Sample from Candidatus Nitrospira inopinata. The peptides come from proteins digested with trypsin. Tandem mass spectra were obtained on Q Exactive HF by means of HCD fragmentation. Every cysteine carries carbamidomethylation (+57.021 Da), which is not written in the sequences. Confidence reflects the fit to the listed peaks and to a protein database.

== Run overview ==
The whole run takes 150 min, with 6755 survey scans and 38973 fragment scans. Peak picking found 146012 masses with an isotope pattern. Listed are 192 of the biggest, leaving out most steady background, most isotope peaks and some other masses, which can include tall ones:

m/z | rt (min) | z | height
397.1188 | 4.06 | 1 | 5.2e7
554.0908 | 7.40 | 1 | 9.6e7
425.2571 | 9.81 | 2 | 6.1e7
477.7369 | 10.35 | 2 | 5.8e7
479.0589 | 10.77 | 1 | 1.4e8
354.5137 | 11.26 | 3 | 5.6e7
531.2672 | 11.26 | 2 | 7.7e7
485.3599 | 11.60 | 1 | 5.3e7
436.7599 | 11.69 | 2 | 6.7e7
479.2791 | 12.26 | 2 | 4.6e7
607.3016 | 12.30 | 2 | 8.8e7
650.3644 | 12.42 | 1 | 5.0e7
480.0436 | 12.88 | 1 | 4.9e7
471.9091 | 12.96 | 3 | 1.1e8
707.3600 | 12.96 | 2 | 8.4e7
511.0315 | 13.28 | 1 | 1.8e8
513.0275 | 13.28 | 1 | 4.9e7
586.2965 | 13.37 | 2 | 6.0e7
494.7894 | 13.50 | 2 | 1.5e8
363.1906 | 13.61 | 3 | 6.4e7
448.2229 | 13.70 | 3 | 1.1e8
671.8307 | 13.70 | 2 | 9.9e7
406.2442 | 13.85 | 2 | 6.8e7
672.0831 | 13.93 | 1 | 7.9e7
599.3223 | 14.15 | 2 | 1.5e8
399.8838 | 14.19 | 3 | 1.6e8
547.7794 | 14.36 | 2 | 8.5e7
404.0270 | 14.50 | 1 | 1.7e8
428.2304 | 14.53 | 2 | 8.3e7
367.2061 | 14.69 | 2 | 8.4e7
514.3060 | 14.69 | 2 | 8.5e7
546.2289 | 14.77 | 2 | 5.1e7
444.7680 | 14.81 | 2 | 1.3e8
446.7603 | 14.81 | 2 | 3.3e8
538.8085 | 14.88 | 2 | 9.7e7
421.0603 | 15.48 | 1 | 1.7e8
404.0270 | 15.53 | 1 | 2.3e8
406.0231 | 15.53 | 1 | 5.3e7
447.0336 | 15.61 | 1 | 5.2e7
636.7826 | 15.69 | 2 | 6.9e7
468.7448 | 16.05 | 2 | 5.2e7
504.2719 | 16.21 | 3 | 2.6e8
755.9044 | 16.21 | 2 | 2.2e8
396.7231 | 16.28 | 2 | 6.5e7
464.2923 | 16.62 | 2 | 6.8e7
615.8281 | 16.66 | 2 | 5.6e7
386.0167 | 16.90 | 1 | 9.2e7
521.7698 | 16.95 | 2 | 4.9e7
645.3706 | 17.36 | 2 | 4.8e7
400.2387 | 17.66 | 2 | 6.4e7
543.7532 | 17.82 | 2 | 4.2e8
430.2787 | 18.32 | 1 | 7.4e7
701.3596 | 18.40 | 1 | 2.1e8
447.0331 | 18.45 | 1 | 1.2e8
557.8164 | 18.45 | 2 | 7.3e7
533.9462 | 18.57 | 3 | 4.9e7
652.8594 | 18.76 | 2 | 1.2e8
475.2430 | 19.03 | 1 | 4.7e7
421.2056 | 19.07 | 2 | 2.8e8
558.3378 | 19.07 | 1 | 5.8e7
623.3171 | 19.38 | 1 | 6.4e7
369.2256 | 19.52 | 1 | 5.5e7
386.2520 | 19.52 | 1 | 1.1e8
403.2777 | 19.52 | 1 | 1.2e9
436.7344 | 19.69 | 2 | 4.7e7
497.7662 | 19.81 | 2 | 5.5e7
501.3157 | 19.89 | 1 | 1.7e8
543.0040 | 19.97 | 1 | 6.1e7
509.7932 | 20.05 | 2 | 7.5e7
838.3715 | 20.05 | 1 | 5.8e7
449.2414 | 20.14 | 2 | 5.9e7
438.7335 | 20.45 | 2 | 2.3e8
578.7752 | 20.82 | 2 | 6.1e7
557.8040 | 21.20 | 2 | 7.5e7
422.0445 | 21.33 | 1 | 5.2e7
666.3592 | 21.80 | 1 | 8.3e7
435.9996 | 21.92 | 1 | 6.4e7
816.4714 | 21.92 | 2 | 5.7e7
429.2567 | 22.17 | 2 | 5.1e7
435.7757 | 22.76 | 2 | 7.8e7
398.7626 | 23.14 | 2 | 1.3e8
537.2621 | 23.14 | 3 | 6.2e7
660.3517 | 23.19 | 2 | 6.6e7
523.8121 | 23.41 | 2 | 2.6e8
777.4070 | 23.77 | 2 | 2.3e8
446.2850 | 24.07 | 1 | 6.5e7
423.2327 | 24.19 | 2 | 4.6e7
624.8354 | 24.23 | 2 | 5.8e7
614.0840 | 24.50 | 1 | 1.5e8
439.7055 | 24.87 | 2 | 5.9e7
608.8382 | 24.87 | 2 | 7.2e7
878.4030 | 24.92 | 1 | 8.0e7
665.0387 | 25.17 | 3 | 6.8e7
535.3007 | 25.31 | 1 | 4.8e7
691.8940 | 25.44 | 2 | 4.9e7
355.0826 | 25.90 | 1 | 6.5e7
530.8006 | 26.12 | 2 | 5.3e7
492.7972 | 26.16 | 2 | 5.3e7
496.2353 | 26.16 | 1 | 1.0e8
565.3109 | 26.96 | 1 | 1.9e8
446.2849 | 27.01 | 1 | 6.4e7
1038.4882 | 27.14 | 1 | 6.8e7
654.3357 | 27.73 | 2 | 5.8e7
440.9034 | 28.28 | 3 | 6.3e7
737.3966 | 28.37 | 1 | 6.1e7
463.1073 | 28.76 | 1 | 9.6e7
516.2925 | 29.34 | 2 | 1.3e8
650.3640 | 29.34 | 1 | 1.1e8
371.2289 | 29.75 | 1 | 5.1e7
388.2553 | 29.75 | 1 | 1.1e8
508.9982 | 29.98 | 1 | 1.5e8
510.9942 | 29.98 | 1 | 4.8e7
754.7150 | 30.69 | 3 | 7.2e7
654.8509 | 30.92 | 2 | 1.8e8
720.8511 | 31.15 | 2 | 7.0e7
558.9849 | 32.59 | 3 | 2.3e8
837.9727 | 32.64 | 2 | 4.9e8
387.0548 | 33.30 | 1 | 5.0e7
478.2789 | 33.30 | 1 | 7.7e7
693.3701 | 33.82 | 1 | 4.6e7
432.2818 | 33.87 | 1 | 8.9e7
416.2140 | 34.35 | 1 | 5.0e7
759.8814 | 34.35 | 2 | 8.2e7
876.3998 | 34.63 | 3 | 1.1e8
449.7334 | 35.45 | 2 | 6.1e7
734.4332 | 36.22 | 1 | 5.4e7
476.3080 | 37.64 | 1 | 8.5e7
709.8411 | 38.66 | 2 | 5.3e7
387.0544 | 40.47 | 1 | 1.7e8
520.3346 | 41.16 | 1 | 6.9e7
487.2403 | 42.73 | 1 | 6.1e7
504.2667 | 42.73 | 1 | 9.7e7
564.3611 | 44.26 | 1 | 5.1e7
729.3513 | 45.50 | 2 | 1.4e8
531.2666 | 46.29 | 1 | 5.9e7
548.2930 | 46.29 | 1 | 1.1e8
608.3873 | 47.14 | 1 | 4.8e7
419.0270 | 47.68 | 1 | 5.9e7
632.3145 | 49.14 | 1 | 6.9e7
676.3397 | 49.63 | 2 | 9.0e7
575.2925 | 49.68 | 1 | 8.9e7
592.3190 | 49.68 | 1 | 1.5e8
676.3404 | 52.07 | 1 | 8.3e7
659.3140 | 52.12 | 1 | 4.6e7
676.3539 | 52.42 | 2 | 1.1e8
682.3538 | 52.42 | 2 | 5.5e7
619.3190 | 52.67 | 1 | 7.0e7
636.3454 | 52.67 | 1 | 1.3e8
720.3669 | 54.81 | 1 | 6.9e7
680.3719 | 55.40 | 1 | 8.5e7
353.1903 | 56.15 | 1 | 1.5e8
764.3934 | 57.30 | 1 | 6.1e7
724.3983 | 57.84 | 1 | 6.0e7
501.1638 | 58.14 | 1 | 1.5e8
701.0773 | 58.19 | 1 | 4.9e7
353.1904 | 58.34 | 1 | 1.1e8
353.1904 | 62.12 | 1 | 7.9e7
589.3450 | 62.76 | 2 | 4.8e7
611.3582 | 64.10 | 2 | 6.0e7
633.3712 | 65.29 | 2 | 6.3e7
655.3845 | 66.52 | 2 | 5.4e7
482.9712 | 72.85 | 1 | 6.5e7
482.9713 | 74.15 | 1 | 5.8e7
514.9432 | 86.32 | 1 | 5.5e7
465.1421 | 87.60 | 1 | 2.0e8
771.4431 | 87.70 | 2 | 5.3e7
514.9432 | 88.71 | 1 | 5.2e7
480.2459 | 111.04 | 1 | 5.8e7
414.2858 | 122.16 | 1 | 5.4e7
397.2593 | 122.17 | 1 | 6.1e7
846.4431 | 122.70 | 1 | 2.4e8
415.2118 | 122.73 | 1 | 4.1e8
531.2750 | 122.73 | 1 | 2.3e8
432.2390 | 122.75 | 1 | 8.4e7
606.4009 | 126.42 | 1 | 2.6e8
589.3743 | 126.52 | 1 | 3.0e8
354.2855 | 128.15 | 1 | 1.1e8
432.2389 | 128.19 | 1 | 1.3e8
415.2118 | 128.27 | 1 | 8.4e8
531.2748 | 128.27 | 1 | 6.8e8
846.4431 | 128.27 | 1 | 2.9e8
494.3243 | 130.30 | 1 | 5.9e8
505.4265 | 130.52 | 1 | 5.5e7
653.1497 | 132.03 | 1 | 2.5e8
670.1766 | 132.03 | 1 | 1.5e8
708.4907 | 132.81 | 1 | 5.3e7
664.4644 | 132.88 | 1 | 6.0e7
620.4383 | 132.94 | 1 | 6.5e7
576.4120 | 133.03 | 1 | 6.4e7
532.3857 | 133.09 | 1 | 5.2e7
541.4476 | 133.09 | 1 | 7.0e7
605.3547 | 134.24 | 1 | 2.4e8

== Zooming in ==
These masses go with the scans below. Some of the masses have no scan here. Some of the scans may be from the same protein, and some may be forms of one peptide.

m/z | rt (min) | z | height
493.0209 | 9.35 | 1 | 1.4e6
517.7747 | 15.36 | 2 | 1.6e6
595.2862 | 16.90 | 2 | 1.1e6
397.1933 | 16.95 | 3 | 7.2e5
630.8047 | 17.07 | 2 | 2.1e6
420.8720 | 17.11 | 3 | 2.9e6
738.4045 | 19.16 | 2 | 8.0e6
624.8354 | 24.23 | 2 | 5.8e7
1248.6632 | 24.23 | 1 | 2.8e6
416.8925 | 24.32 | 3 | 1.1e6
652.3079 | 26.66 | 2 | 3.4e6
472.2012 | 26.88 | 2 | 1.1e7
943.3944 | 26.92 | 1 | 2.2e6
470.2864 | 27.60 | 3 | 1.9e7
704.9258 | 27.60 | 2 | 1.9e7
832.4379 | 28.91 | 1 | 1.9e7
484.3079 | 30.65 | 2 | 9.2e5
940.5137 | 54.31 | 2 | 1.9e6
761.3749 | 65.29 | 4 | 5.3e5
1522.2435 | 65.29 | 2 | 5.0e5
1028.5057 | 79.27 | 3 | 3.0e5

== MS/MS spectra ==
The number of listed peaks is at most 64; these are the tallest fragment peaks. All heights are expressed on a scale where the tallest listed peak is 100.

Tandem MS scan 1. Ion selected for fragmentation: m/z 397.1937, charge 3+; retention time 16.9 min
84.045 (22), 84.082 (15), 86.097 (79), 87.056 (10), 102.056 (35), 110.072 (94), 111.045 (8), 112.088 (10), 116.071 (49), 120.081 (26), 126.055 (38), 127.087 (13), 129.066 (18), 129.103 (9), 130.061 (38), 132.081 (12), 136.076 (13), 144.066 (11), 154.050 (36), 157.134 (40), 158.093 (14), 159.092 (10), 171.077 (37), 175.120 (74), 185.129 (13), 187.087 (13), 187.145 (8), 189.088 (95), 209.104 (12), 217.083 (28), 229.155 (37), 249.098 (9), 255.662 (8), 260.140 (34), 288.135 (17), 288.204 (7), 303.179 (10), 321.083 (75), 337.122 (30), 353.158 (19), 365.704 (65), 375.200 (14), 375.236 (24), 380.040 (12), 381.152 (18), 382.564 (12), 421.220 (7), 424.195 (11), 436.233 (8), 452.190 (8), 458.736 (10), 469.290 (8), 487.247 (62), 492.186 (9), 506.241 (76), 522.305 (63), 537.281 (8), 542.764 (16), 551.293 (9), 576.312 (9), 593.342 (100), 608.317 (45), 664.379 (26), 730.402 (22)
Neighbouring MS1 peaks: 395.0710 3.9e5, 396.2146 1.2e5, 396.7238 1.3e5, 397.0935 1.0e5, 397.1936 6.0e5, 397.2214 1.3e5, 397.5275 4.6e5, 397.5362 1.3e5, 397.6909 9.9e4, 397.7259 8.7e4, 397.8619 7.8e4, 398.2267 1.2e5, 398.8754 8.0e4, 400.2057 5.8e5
Peptide candidates:
- SEGGEHAFSLR | 99%
Source protein: Uncharacterized protein (NITINOP_1582, A0A0S4KTC6, Candidatus Nitrospira)
Assignments: 84.045 -> imm E-H2O | 86.097 -> imm L/I | 102.056 -> imm E | 110.072 -> imm H | 112.088 -> imm R-NH3 | 120.081 -> imm F | 158.093 -> y1-NH3 | 175.120 -> y1 | 189.088 -> a2 | 209.104 -> internal-HA | 217.083 -> b2 | 288.204 -> y2 | 365.704 -> y6++ | 375.236 -> y3 | 381.152 -> internal-GGEH | 421.220 -> y7-H2O++ | 458.736 -> y8++ | 487.247 -> y9++ | 522.305 -> y4 | 542.764 -> y10-H2O++ | 576.312 -> y5-NH3 | 593.342 -> y5 | 730.402 -> y6

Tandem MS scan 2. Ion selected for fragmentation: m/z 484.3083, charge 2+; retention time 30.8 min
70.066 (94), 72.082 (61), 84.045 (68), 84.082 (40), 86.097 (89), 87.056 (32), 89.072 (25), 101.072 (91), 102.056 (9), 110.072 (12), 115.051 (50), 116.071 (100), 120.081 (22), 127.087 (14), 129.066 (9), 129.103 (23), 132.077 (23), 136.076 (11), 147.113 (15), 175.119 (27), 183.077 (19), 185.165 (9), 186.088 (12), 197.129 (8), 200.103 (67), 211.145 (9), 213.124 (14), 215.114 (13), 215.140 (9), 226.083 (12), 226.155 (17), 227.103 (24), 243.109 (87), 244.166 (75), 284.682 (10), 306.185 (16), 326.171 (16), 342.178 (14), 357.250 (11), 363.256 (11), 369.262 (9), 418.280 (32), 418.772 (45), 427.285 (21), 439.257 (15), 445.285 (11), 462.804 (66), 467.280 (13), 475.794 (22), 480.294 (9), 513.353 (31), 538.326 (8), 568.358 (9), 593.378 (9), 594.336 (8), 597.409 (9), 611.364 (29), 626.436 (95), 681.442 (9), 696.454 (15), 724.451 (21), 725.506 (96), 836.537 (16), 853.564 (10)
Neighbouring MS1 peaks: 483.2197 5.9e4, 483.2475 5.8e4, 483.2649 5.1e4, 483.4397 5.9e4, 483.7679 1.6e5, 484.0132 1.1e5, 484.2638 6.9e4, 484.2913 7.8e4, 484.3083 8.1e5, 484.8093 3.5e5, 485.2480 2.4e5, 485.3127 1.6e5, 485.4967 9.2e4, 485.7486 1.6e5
Peptide candidates:
- (+43.01)-AQVLRLPK | 90%
Source protein: Uncharacterized protein (NITINOP_1582, A0A0S4KTC6, Candidatus Nitrospira)
Assignments: 70.066 -> imm P | 72.082 -> imm V | 84.045 -> imm Q-NH3 | 84.082 -> imm K-NH3 | 86.097 -> imm L/I | 87.056 -> a1 | 101.072 -> imm Q | 115.051 -> b1 | 129.103 -> y1-H2O | 147.113 -> y1 | 211.145 -> internal-LP | 215.114 -> a2 | 226.083 -> b2-NH3 | 226.155 -> y2-H2O | 243.109 -> b2 | 244.166 -> y2 | 306.185 -> b5++ | 342.178 -> b3 | 357.250 -> y3 | 363.256 -> y6++ | 369.262 -> internal-VLR | 418.772 -> y7-NH3++ | 427.285 -> y7++ | 475.794 -> precursor-NH3++ | 513.353 -> y4 | 594.336 -> b5-NH3 | 611.364 -> b5 | 626.436 -> y5 | 696.454 -> a6 | 724.451 -> b6 | 725.506 -> y6 | 836.537 -> y7-NH3 | 853.564 -> y7

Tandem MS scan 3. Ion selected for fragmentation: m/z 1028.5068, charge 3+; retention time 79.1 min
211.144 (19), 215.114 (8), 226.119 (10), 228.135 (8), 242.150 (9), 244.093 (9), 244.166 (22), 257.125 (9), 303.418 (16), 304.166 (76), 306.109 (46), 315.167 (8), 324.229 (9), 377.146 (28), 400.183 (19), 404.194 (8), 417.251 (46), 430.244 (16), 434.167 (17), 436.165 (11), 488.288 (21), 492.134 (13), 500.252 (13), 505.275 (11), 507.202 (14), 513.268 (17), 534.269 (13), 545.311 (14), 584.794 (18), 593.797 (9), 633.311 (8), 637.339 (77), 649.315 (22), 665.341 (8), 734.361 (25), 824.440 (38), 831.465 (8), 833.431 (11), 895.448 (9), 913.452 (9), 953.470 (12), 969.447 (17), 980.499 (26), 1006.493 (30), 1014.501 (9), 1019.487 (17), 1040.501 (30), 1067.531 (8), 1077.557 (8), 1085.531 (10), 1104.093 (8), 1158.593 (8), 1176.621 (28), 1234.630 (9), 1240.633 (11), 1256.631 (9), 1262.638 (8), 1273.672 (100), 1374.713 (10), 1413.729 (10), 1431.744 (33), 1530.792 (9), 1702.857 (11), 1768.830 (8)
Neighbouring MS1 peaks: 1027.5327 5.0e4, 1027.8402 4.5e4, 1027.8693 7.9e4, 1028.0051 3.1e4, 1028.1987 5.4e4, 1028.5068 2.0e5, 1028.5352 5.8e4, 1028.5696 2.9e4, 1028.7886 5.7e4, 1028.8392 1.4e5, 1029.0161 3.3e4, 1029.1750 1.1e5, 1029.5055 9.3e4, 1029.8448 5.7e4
Peptide candidates:
- (+43.01)-FIIAGADSGNGTYAGDVGTPPVFVTGTNWR | 90%
Source protein: Uncharacterized protein (NITINOP_1582, A0A0S4KTC6, Candidatus Nitrospira)
Assignments: 242.150 -> internal-IAG | 244.093 -> internal-GAD | 304.166 -> b2 | 417.251 -> b3 | 488.288 -> b4 | 545.311 -> b5 | 633.311 -> y5 | 637.339 -> y11++ | 734.361 -> y6 | 833.431 -> y7 | 980.499 -> y8 | 1176.621 -> y10 | 1273.672 -> y11 | 1374.713 -> y12 | 1413.729 -> y13-H2O | 1431.744 -> y13 | 1702.857 -> y16

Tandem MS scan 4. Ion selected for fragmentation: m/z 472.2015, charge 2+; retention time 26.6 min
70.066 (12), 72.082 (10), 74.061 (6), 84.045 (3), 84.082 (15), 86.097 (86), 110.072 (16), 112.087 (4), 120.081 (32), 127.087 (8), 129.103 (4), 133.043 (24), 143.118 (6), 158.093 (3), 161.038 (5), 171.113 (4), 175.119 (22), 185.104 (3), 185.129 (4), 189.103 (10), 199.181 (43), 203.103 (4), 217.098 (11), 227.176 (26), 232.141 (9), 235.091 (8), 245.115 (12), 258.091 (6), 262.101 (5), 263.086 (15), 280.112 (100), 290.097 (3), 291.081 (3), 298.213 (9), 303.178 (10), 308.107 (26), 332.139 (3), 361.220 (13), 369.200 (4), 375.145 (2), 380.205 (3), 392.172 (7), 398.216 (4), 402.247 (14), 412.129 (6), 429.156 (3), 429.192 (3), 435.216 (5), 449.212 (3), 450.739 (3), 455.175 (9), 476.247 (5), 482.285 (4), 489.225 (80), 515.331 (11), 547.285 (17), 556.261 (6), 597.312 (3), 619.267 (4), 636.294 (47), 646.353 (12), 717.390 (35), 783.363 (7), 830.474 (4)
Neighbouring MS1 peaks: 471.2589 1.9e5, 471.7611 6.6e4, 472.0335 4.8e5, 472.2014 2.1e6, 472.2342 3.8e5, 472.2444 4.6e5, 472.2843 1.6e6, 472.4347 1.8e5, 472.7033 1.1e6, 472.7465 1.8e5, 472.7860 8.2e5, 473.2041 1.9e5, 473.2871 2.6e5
Peptide candidates:
- CFFPCGR | 99%
Source protein: Uncharacterized protein (NITINOP_1582, A0A0S4KTC6, Candidatus Nitrospira)
Assignments: 70.066 -> imm P | 112.087 -> imm R-NH3 | 120.081 -> imm F | 133.043 -> a1 | 158.093 -> y1-NH3 | 175.119 -> y1 | 232.141 -> y2 | 245.115 -> y4++ | 258.091 -> internal-PC | 280.112 -> a2 | 290.097 -> b2-H2O | 308.107 -> b2 | 375.145 -> y3-NH3 | 392.172 -> y3 | 455.175 -> b3 | 489.225 -> y4 | 619.267 -> y5-NH3 | 636.294 -> y5 | 783.363 -> y6

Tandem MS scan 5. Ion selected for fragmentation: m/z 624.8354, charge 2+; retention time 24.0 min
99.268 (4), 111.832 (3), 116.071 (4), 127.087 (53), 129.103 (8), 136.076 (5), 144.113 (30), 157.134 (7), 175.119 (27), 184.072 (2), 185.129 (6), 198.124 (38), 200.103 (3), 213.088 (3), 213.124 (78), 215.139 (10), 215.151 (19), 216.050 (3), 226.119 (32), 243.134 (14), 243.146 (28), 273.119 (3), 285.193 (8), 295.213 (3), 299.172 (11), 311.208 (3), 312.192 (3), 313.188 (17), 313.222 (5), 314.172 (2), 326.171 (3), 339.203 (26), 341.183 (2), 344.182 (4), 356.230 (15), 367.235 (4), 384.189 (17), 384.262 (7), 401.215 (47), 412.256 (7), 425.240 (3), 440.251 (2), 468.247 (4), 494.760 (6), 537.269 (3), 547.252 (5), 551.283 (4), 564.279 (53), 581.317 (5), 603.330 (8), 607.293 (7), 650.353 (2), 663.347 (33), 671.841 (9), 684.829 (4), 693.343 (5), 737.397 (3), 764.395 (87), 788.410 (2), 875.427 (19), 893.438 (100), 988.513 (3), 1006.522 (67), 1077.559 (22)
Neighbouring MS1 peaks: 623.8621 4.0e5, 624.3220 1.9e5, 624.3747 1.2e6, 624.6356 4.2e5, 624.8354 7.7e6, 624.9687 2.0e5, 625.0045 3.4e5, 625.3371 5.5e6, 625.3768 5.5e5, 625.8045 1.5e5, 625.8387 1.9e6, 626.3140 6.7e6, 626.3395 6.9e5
Peptide candidates:
- K(+43.01)AIETVYPER | 85%
- (+43.01)-KAIETVYPER | 5%
The fragments leave the site open.
Source protein: Uncharacterized protein (NITINOP_1582, A0A0S4KTC6, Candidatus Nitrospira)
Assignments (best match): 136.076 -> imm Y | 144.113 -> a1 | 157.134 -> internal-AI-CO | 175.119 -> y1 | 185.129 -> internal-AI | 215.139 -> internal-IE-CO | 215.151 -> a2 | 226.119 -> b2-NH3 | 243.134 -> internal-IE | 243.146 -> b2 | 314.172 -> internal-AIE | 326.171 -> internal-IET-H2O | 339.203 -> b3-NH3 | 344.182 -> internal-IET | 356.230 -> b3 | 384.189 -> y3-NH3 | 401.215 -> y3 | 468.247 -> b4-NH3 | 494.760 -> y8-H2O++ | 547.252 -> y4-NH3 | 564.279 -> y4 | 663.347 -> y5 | 764.395 -> y6 | 875.427 -> y7-H2O | 893.438 -> y7 | 988.513 -> y8-H2O | 1006.522 -> y8 | 1077.559 -> y9

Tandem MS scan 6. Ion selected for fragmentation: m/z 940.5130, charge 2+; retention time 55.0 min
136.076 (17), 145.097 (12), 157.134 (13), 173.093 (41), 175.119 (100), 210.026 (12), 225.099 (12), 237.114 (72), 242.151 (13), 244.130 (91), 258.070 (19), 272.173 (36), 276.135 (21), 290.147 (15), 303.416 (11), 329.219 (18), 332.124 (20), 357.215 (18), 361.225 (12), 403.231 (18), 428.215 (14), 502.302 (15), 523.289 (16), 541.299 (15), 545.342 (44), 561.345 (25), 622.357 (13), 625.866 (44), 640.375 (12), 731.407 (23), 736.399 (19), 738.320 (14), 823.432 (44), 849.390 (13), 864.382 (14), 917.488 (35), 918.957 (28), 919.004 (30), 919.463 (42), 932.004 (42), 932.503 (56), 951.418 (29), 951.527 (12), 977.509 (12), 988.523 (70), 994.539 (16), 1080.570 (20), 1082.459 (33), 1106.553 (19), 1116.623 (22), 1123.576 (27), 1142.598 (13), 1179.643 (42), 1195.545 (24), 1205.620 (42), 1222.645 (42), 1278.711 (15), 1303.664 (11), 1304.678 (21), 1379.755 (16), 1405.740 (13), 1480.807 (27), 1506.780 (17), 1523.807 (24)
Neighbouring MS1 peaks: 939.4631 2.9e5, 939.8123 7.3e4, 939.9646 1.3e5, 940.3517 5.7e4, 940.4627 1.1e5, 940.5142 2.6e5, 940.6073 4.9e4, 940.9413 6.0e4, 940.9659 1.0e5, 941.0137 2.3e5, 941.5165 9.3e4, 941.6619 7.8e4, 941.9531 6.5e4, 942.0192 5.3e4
Peptide candidates: unknown

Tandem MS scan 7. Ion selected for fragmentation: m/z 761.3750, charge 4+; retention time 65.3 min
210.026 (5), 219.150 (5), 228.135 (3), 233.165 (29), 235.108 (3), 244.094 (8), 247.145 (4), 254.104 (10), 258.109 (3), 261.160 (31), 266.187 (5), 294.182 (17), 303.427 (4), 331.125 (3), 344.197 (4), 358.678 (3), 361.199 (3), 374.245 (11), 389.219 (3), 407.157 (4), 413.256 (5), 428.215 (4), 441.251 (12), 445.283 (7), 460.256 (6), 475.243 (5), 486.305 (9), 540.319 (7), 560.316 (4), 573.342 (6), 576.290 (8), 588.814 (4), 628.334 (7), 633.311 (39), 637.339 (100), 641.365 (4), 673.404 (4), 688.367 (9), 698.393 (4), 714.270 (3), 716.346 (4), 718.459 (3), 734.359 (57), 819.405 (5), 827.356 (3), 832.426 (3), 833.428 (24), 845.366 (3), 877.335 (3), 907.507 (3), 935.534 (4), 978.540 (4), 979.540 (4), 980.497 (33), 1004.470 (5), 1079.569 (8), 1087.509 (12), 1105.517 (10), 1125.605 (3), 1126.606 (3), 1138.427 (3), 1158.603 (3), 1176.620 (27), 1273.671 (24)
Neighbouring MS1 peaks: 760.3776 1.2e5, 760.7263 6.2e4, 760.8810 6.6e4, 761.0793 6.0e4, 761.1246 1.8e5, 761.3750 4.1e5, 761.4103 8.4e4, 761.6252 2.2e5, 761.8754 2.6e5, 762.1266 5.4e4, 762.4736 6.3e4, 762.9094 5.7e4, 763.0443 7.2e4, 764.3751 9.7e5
Peptide candidates:
- FIIAGADSGN(+0.98)GTYAGDVGTPPVFVTGTNWR at M+1 | 90%
Source protein: Uncharacterized protein (NITINOP_1582, A0A0S4KTC6, Candidatus Nitrospira)
Assignments: 219.150 -> internal-VF-CO | 233.165 -> a2 | 235.108 -> internal-YA | 244.094 -> internal-GAD | 247.145 -> internal-VF | 261.160 -> b2 | 294.182 -> internal-PPV | 331.125 -> internal-GADS | 344.197 -> internal-PVF | 358.678 -> y6-H2O++ | 361.199 -> y2 | 374.245 -> b3 | 407.157 -> internal-YAGD | 441.251 -> internal-PPVF | 445.283 -> b4 | 475.243 -> y3 | 540.319 -> internal-PPVFV | 573.342 -> b6 | 576.290 -> y4 | 588.814 -> y10++ | 628.334 -> y11-H2O++ | 633.311 -> y5 | 637.339 -> y11++ | 641.365 -> internal-PPVFVT | 688.367 -> b7 | 716.346 -> y6-H2O | 734.359 -> y6 | 832.426 -> b9 | 833.428 -> y7 | 980.497 -> y8 | 1004.470 -> b11 | 1079.569 -> y9 | 1087.509 -> b12-H2O | 1105.517 -> b12 | 1158.603 -> y10-H2O | 1176.620 -> y10 | 1273.671 -> y11

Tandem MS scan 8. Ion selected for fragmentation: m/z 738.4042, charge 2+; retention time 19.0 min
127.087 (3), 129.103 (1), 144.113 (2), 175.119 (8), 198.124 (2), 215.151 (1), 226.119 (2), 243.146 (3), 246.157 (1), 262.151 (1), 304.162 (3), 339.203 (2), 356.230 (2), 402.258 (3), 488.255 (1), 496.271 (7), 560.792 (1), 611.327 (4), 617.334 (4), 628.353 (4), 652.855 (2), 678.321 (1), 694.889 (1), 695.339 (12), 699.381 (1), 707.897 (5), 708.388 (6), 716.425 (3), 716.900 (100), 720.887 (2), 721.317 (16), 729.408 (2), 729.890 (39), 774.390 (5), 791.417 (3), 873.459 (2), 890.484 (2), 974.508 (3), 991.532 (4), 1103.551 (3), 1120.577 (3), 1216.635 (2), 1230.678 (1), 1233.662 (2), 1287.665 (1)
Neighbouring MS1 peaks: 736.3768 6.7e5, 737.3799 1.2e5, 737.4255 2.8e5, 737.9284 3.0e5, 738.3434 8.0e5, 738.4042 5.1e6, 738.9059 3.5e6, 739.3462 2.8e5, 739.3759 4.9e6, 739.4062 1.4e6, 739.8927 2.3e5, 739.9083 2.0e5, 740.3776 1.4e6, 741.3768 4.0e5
Compared with scan 5, this peptide measures about 227.14 Da heavier. Recurring here: scan 5's b2, b3 and y1. Moved by the same mass: that scan's y3 to 628.353 (y5 here), y4 to 791.417 (y6 here), y5 to 890.484 (y7 here), y6 to 991.532 (y8 here), y7 to 1120.577 (y9 here).
Peptide candidates:
- (+43.01)-KAIETVYPERAR | 80%
- K(+43.01)AIETVYPERAR | 10%
The fragments leave the site open.
Source protein: Uncharacterized protein (NITINOP_1582, A0A0S4KTC6, Candidatus Nitrospira)
Assignments (best match): 144.113 -> a1 | 175.119 -> y1 | 215.151 -> a2 | 226.119 -> b2-NH3 | 243.146 -> b2 | 246.157 -> y2 | 339.203 -> b3-NH3 | 356.230 -> b3 | 402.258 -> y3 | 496.271 -> y8++ | 560.792 -> y9++ | 611.327 -> y5-NH3 | 617.334 -> y10++ | 628.353 -> y5 | 652.855 -> y11++ | 729.890 -> precursor-NH3++ | 774.390 -> y6-NH3 | 791.417 -> y6 | 873.459 -> y7-NH3 | 890.484 -> y7 | 974.508 -> y8-NH3 | 991.532 -> y8 | 1103.551 -> y9-NH3 | 1120.577 -> y9 | 1216.635 -> y10-NH3 | 1233.662 -> y10 | 1287.665 -> y11-NH3

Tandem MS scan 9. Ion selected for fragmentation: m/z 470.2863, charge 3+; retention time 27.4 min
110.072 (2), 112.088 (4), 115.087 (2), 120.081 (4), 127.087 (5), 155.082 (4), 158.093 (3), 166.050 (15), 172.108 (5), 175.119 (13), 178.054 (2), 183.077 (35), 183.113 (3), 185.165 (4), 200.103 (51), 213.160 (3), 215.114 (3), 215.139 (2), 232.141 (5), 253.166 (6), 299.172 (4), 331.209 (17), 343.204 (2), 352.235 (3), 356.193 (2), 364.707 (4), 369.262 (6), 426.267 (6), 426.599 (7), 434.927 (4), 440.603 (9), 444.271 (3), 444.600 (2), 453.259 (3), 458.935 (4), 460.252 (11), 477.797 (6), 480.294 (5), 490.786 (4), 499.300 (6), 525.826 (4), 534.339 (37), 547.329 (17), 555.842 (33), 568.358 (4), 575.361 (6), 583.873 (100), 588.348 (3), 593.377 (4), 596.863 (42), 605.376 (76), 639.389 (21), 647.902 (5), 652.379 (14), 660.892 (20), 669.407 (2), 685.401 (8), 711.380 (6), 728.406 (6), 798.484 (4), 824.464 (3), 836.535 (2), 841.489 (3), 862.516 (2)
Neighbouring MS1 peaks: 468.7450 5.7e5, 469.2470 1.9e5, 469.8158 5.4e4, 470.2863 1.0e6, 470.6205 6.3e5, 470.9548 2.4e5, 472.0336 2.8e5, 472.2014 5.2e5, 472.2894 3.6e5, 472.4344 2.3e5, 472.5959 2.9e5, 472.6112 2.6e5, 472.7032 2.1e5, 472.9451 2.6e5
Peptide candidates:
- AQVLRLPK(+43.01)EVGR | 65%
Source protein: Uncharacterized protein (NITINOP_1582, A0A0S4KTC6, Candidatus Nitrospira), if the peptide is right
Assignments: 112.088 -> imm R-NH3 | 158.093 -> y1-NH3 | 172.108 -> a2 | 175.119 -> y1 | 183.077 -> b2-NH3 | 185.165 -> internal-VL-CO | 200.103 -> b2 | 213.160 -> internal-VL | 215.114 -> y2-NH3 | 232.141 -> y2 | 299.172 -> b3 | 331.209 -> y3 | 356.193 -> y6-NH3++ | 364.707 -> y6++ | 369.262 -> internal-VLR | 460.252 -> y4 | 490.786 -> y8-NH3++ | 499.300 -> y8++ | 547.329 -> y9-NH3++ | 555.842 -> y9++ | 568.358 -> b5 | 596.863 -> y10-NH3++ | 605.376 -> y10++ | 660.892 -> y11-NH3++ | 669.407 -> y11++ | 711.380 -> y6-NH3 | 728.406 -> y6 | 824.464 -> y7-NH3 | 841.489 -> y7

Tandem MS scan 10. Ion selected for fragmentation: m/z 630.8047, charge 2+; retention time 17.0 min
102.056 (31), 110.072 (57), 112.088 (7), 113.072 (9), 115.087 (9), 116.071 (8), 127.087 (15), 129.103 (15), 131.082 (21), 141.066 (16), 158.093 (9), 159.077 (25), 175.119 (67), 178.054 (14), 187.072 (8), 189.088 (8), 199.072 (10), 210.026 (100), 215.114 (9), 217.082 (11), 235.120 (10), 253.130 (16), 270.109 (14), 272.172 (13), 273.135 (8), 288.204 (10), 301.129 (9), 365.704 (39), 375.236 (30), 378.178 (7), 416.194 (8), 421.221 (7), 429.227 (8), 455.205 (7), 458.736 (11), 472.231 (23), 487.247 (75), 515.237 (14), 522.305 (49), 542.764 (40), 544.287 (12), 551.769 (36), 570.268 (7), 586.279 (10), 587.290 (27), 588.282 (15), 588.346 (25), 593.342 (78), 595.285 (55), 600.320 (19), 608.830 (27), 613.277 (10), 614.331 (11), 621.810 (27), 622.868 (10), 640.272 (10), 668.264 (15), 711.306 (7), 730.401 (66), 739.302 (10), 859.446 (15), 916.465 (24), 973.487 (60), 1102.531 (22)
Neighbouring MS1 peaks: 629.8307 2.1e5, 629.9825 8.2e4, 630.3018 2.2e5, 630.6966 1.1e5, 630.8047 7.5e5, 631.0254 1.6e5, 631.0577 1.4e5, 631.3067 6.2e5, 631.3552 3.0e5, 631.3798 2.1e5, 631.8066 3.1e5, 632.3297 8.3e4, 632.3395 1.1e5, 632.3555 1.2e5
Against scan 1, the neutral mass is about 71.04 Da heavier. Shared peaks include scan 1's y2, y3, y4, y5, y6, y6++, y8++ and y9++.
Peptide candidates:
- ASEGGEHAFSLR | 99%
Source protein: Uncharacterized protein (NITINOP_1582, A0A0S4KTC6, Candidatus Nitrospira)
Assignments: 102.056 -> imm E | 110.072 -> imm H | 112.088 -> imm R-NH3 | 131.082 -> a2 | 141.066 -> b2-H2O | 158.093 -> y1-NH3 | 159.077 -> b2 | 175.119 -> y1 | 187.072 -> internal-EG | 189.088 -> internal-SE-CO | 199.072 -> internal-SE-H2O | 217.082 -> internal-SE | 270.109 -> b3-H2O | 288.204 -> y2 | 365.704 -> y6++ | 375.236 -> y3 | 421.221 -> y7-H2O++ | 458.736 -> y8++ | 487.247 -> y9++ | 522.305 -> y4 | 542.764 -> y10-H2O++ | 551.769 -> y10++ | 586.279 -> y11-H2O++ | 593.342 -> y5 | 595.285 -> y11++ | 640.272 -> a7 | 668.264 -> b7 | 711.306 -> a8 | 730.401 -> y6 | 739.302 -> b8 | 859.446 -> y7 | 916.465 -> y8 | 973.487 -> y9 | 1102.531 -> y10

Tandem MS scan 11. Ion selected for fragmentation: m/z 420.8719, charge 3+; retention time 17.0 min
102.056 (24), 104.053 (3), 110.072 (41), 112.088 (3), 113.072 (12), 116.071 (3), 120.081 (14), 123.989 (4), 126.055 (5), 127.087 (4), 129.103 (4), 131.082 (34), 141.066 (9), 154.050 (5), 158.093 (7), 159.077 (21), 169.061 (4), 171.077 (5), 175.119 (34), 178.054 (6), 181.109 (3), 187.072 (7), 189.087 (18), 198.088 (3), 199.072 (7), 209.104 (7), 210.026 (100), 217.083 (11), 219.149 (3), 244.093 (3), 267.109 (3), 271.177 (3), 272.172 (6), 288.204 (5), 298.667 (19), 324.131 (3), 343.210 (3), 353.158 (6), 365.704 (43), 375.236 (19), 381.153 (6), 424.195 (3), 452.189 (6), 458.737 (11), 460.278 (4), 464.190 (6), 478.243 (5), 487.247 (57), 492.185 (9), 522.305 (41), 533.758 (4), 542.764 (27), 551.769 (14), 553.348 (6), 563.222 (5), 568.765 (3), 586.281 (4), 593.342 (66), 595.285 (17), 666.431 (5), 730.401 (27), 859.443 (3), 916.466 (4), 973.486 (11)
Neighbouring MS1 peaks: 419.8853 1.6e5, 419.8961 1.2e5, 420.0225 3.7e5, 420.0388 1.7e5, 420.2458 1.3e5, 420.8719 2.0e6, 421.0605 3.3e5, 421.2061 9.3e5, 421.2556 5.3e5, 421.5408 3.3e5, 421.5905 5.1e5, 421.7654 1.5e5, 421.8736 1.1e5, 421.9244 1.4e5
The same neutral mass as scan 10, at another charge and at about the same time. Shared peaks include that scan's y6++, y7, y8, y8++, y9, y9++, y10++ and y11++.
Peptide candidates:
- ASEGGEHAFSLR | 99%
Source protein: Uncharacterized protein (NITINOP_1582, A0A0S4KTC6, Candidatus Nitrospira)
Assignments: 102.056 -> imm E | 110.072 -> imm H | 112.088 -> imm R-NH3 | 120.081 -> imm F | 131.082 -> a2 | 141.066 -> b2-H2O | 158.093 -> y1-NH3 | 159.077 -> b2 | 169.061 -> internal-EG-H2O | 175.119 -> y1 | 181.109 -> internal-HA-CO | 187.072 -> internal-EG | 189.087 -> internal-SE-CO | 199.072 -> internal-SE-H2O | 209.104 -> internal-HA | 217.083 -> internal-SE | 244.093 -> internal-EGG | 267.109 -> internal-EH | 271.177 -> y2-NH3 | 288.204 -> y2 | 324.131 -> internal-GEH | 365.704 -> y6++ | 375.236 -> y3 | 381.153 -> internal-GGEH | 458.737 -> y8++ | 478.243 -> y9-H2O++ | 487.247 -> y9++ | 522.305 -> y4 | 542.764 -> y10-H2O++ | 551.769 -> y10++ | 586.281 -> y11-H2O++ | 593.342 -> y5 | 595.285 -> y11++ | 730.401 -> y6 | 859.443 -> y7 | 916.466 -> y8 | 973.486 -> y9

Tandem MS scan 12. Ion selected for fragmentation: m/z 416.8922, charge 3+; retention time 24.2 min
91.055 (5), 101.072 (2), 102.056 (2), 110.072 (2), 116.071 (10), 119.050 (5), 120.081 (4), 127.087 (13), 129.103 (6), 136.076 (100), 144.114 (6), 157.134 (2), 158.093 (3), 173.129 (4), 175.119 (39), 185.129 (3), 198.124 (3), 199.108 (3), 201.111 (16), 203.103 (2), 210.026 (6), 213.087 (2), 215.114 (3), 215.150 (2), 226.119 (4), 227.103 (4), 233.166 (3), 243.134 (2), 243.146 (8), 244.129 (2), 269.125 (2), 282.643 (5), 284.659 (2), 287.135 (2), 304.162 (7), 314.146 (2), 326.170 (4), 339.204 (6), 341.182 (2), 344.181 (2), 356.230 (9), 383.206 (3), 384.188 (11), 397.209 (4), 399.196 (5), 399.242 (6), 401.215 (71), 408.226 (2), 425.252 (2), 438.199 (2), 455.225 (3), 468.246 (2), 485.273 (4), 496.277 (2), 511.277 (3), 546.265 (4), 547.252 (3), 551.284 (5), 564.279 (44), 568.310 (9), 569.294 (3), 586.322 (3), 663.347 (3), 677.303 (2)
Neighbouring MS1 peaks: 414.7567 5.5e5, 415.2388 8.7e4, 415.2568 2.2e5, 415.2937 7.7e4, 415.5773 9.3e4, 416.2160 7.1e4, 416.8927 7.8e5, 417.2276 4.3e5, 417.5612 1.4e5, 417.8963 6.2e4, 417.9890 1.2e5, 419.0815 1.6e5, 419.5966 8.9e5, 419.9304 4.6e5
Same neutral mass as scan 5, in a different charge state and at about the same time. A modification may sit on another residue here, which would move the fragments between the two sites. The peaks in common include that scan's b2, b3, y1, y3, y4 and y5.
Peptide candidates:
- (+43.01)-KAIETVYPER | 75%
- K(+43.01)AIETVYPER | 10%
The fragments leave the site open.
Source protein: Uncharacterized protein (NITINOP_1582, A0A0S4KTC6, Candidatus Nitrospira)
Assignments (best match): 102.056 -> imm E | 136.076 -> imm Y | 144.114 -> a1 | 157.134 -> internal-AI-CO | 158.093 -> y1-NH3 | 175.119 -> y1 | 185.129 -> internal-AI | 199.108 -> internal-PE-CO | 201.111 -> y3++ | 215.150 -> a2 | 226.119 -> b2-NH3 | 227.103 -> internal-PE | 243.134 -> internal-IE | 243.146 -> b2 | 282.643 -> y4++ | 284.659 -> b5-H2O++ | 287.135 -> y2-NH3 | 304.162 -> y2 | 326.170 -> internal-IET-H2O | 339.204 -> b3-NH3 | 344.181 -> internal-IET | 356.230 -> b3 | 383.206 -> y3-H2O | 384.188 -> y3-NH3 | 401.215 -> y3 | 468.246 -> b4-NH3 | 485.273 -> b4 | 546.265 -> y4-H2O | 547.252 -> y4-NH3 | 564.279 -> y4 | 568.310 -> b5-H2O | 569.294 -> b5-NH3 | 586.322 -> b5 | 663.347 -> y5

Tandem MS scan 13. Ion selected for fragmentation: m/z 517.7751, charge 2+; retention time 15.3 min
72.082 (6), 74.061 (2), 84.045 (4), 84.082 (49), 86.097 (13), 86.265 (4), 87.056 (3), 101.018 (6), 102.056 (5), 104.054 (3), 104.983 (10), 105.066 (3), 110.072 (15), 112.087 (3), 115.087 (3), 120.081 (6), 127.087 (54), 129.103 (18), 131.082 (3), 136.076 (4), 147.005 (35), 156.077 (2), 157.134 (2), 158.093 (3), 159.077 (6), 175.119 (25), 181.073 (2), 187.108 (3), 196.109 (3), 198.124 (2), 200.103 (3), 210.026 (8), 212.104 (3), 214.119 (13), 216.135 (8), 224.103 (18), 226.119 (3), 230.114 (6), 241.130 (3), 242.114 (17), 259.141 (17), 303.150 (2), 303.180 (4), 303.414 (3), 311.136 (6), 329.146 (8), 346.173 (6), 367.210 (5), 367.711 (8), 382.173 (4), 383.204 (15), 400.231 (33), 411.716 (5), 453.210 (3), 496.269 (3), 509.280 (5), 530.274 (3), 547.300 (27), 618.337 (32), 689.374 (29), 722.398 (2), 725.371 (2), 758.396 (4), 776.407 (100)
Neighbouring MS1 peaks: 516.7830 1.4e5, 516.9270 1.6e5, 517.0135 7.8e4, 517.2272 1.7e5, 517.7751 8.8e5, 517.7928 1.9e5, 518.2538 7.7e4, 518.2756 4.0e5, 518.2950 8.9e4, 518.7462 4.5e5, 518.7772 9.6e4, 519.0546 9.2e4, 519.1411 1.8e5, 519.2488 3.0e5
Peptide candidates:
- SK(+43.01)SAAFPQR | 75%
- (+43.01)-SKSAAFPQR | 15%
The fragments leave the site open.
Source protein: Uncharacterized protein (NITINOP_1582, A0A0S4KTC6, Candidatus Nitrospira)
Assignments (best match): 84.045 -> imm Q-NH3 | 112.087 -> imm R-NH3 | 120.081 -> imm F | 131.082 -> internal-SA-CO | 158.093 -> y1-NH3 | 159.077 -> internal-SA | 175.119 -> y1 | 198.124 -> internal-PQ-CO | 200.103 -> b4-H2O++ | 212.104 -> internal-SAA-H2O | 226.119 -> internal-PQ | 230.114 -> internal-SAA | 241.130 -> b2-H2O | 242.114 -> b2-NH3 | 259.141 -> b2 | 303.180 -> y2 | 329.146 -> b3-NH3 | 346.173 -> b3 | 383.204 -> y3-NH3 | 400.231 -> y3 | 530.274 -> y4-NH3 | 547.300 -> y4 | 618.337 -> y5 | 689.374 -> y6 | 758.396 -> y7-H2O | 776.407 -> y7

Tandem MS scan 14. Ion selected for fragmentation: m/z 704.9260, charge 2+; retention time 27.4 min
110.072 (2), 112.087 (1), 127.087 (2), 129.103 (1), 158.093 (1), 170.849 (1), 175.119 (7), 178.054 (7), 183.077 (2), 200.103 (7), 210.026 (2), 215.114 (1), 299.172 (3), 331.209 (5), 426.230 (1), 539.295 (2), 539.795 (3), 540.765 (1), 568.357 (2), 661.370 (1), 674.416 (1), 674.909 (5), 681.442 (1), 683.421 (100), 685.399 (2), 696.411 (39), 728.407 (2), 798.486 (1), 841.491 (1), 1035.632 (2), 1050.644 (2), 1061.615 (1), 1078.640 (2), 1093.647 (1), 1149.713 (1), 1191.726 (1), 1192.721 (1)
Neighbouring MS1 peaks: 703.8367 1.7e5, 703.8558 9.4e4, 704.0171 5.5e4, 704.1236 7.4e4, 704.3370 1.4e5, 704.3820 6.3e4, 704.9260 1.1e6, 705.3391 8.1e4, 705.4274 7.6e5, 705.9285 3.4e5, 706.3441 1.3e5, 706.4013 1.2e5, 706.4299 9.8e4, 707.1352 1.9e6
Peptide candidates:
- AQVLRLPK(+43.01)EVGR | 85%
Source protein: Uncharacterized protein (NITINOP_1582, A0A0S4KTC6, Candidatus Nitrospira)
Assignments: 112.087 -> imm R-NH3 | 158.093 -> y1-NH3 | 175.119 -> y1 | 183.077 -> b2-NH3 | 200.103 -> b2 | 215.114 -> y2-NH3 | 299.172 -> b3 | 331.209 -> y3 | 568.357 -> b5 | 681.442 -> b6 | 696.411 -> precursor-NH3++ | 728.407 -> y6 | 841.491 -> y7 | 1050.644 -> a9 | 1061.615 -> b9-NH3 | 1078.640 -> b9 | 1093.647 -> y9-NH3 | 1191.726 -> y10-H2O | 1192.721 -> y10-NH3

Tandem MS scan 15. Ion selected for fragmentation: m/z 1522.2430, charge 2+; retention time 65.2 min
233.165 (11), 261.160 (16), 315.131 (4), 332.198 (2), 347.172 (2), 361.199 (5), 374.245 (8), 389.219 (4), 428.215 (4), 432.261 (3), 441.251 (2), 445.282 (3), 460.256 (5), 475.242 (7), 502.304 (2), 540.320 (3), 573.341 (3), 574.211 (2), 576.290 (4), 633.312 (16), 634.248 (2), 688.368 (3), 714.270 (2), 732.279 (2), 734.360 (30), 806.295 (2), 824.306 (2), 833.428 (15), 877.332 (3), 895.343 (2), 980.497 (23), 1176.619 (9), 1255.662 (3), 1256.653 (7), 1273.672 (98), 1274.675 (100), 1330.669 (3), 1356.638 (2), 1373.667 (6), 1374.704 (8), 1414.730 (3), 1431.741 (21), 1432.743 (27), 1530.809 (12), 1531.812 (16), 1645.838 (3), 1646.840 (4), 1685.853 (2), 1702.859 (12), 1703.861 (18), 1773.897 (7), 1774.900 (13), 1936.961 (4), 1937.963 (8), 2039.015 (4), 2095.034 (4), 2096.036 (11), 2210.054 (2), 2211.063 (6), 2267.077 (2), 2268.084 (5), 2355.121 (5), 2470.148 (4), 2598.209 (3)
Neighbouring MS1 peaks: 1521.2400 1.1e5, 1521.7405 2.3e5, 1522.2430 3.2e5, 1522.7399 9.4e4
Peptide candidates:
- FIIAGADSGN(+0.98)GTYAGDVGTPPVFVTGTNWR at M+2 | 90%
Source protein: Uncharacterized protein (NITINOP_1582, A0A0S4KTC6, Candidatus Nitrospira)
Assignments: 233.165 -> a2 | 261.160 -> b2 | 315.131 -> internal-AGAD | 361.199 -> y2 | 374.245 -> b3 | 441.251 -> internal-PPVF | 445.282 -> b4 | 475.242 -> y3 | 502.304 -> b5 | 540.320 -> internal-PPVFV | 573.341 -> b6 | 576.290 -> y4 | 633.312 -> y5 | 688.368 -> b7 | 734.360 -> y6 | 833.428 -> y7 | 980.497 -> y8 | 1176.619 -> y10 | 1255.662 -> y11-H2O | 1256.653 -> y11-NH3 | 1273.672 -> y11 | 1274.675 -> y11 isotope | 1431.741 -> y13 | 1432.743 -> y13 isotope | 1530.809 -> y14 | 1531.812 -> y14 isotope | 1645.838 -> y15 | 1646.840 -> y15 isotope | 1702.859 -> y16 | 1703.861 -> y16 isotope | 1773.897 -> y17 | 1774.900 -> y17 isotope | 1936.961 -> y18 | 1937.963 -> y18 isotope | 2095.034 -> y20 | 2096.036 -> y20 isotope | 2210.054 -> y21 | 2211.063 -> y21 isotope | 2267.077 -> y22 | 2268.084 -> y22 isotope

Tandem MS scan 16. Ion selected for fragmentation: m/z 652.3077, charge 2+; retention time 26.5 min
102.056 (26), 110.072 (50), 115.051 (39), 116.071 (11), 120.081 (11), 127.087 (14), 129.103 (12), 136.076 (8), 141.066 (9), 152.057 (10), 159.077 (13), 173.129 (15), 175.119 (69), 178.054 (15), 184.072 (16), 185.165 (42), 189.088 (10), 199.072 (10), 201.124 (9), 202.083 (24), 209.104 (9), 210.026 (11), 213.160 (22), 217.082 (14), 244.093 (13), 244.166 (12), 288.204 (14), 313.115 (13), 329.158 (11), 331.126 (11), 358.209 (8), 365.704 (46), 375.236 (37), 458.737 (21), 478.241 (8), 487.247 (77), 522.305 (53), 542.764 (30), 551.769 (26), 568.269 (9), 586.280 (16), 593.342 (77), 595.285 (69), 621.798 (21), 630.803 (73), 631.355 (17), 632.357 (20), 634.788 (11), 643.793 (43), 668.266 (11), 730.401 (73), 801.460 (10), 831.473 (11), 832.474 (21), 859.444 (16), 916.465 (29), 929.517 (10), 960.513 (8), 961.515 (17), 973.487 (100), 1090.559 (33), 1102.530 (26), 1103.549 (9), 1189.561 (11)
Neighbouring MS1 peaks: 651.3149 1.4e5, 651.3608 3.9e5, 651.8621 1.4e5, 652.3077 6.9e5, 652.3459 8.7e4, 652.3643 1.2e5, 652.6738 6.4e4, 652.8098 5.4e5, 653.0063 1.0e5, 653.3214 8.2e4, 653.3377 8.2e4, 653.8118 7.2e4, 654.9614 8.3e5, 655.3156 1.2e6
Against scan 10, this peptide measures about 43.01 Da heavier. Shared peaks include scan 10's y7, y8, y8++, y9, y9++, y10, y10++ and y11++. Shifted by that mass: scan 10's b2 to 202.083.
Peptide candidates:
- (+43.01)-ASEGGEHAFSLR | 90%
Source protein: Uncharacterized protein (NITINOP_1582, A0A0S4KTC6, Candidatus Nitrospira)
Assignments: 102.056 -> imm E | 110.072 -> imm H | 115.051 -> b1 | 120.081 -> imm F | 173.129 -> internal-SL-CO | 175.119 -> y1 | 184.072 -> b2-H2O | 189.088 -> internal-SE-CO | 199.072 -> internal-SE-H2O | 201.124 -> internal-SL | 202.083 -> b2 | 209.104 -> internal-HA | 217.082 -> internal-SE | 244.093 -> internal-EGG | 288.204 -> y2 | 313.115 -> b3-H2O | 331.126 -> b3 | 358.209 -> y3-NH3 | 365.704 -> y6++ | 375.236 -> y3 | 458.737 -> y8++ | 478.241 -> y9-H2O++ | 487.247 -> y9++ | 522.305 -> y4 | 542.764 -> y10-H2O++ | 551.769 -> y10++ | 586.280 -> y11-H2O++ | 593.342 -> y5 | 595.285 -> y11++ | 643.793 -> precursor-NH3++ | 730.401 -> y6 | 859.444 -> y7 | 916.465 -> y8 | 973.487 -> y9 | 1102.530 -> y10 | 1189.561 -> y11

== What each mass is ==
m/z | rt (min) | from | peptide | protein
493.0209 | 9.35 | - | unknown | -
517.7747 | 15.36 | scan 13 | SK(+43.01)SAAFPQR (site uncertain) | Uncharacterized protein (A0A0S4KTC6)
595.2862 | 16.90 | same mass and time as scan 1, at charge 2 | SEGGEHAFSLR | Uncharacterized protein (A0A0S4KTC6)
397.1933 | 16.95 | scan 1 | SEGGEHAFSLR | Uncharacterized protein (A0A0S4KTC6)
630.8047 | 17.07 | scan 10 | ASEGGEHAFSLR | Uncharacterized protein (A0A0S4KTC6)
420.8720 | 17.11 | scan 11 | ASEGGEHAFSLR | Uncharacterized protein (A0A0S4KTC6)
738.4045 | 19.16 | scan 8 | (+43.01)-KAIETVYPERAR (site uncertain) | Uncharacterized protein (A0A0S4KTC6)
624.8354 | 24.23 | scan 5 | K(+43.01)AIETVYPER (site uncertain) | Uncharacterized protein (A0A0S4KTC6)
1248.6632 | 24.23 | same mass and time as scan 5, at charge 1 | K(+43.01)AIETVYPER (site uncertain) | Uncharacterized protein (A0A0S4KTC6)
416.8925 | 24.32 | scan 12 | (+43.01)-KAIETVYPER (site uncertain) | Uncharacterized protein (A0A0S4KTC6)
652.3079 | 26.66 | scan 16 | (+43.01)-ASEGGEHAFSLR | Uncharacterized protein (A0A0S4KTC6)
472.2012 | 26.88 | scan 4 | CFFPCGR | Uncharacterized protein (A0A0S4KTC6)
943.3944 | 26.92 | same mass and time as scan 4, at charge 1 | CFFPCGR | Uncharacterized protein (A0A0S4KTC6)
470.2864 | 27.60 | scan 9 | AQVLRLPK(+43.01)EVGR (uncertain) | Uncharacterized protein (A0A0S4KTC6), if the peptide is right
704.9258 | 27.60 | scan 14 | AQVLRLPK(+43.01)EVGR | Uncharacterized protein (A0A0S4KTC6)
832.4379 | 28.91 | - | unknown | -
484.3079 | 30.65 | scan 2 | (+43.01)-AQVLRLPK | Uncharacterized protein (A0A0S4KTC6)
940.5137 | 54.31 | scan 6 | unknown | -
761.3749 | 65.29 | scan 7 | FIIAGADSGN(+0.98)GTYAGDVGTPPVFVTGTNWR at M+1 | Uncharacterized protein (A0A0S4KTC6)
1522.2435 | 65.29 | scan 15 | FIIAGADSGN(+0.98)GTYAGDVGTPPVFVTGTNWR at M+2 | Uncharacterized protein (A0A0S4KTC6)
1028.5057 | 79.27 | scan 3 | (+43.01)-FIIAGADSGNGTYAGDVGTPPVFVTGTNWR | Uncharacterized protein (A0A0S4KTC6)

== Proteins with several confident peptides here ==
- Scans 1, 2, 3, 4, 5, 7, 8, 10, 11, 12, 13, 14, 15 and 16: 9 peptides of Uncharacterized protein (NITINOP_1582, A0A0S4KTC6, Candidatus Nitrospira). These scans cover residues 15-53, 125-131, 153-164, 194-205 and 212-223 of its 725 residues. Scan 9 may belong here too.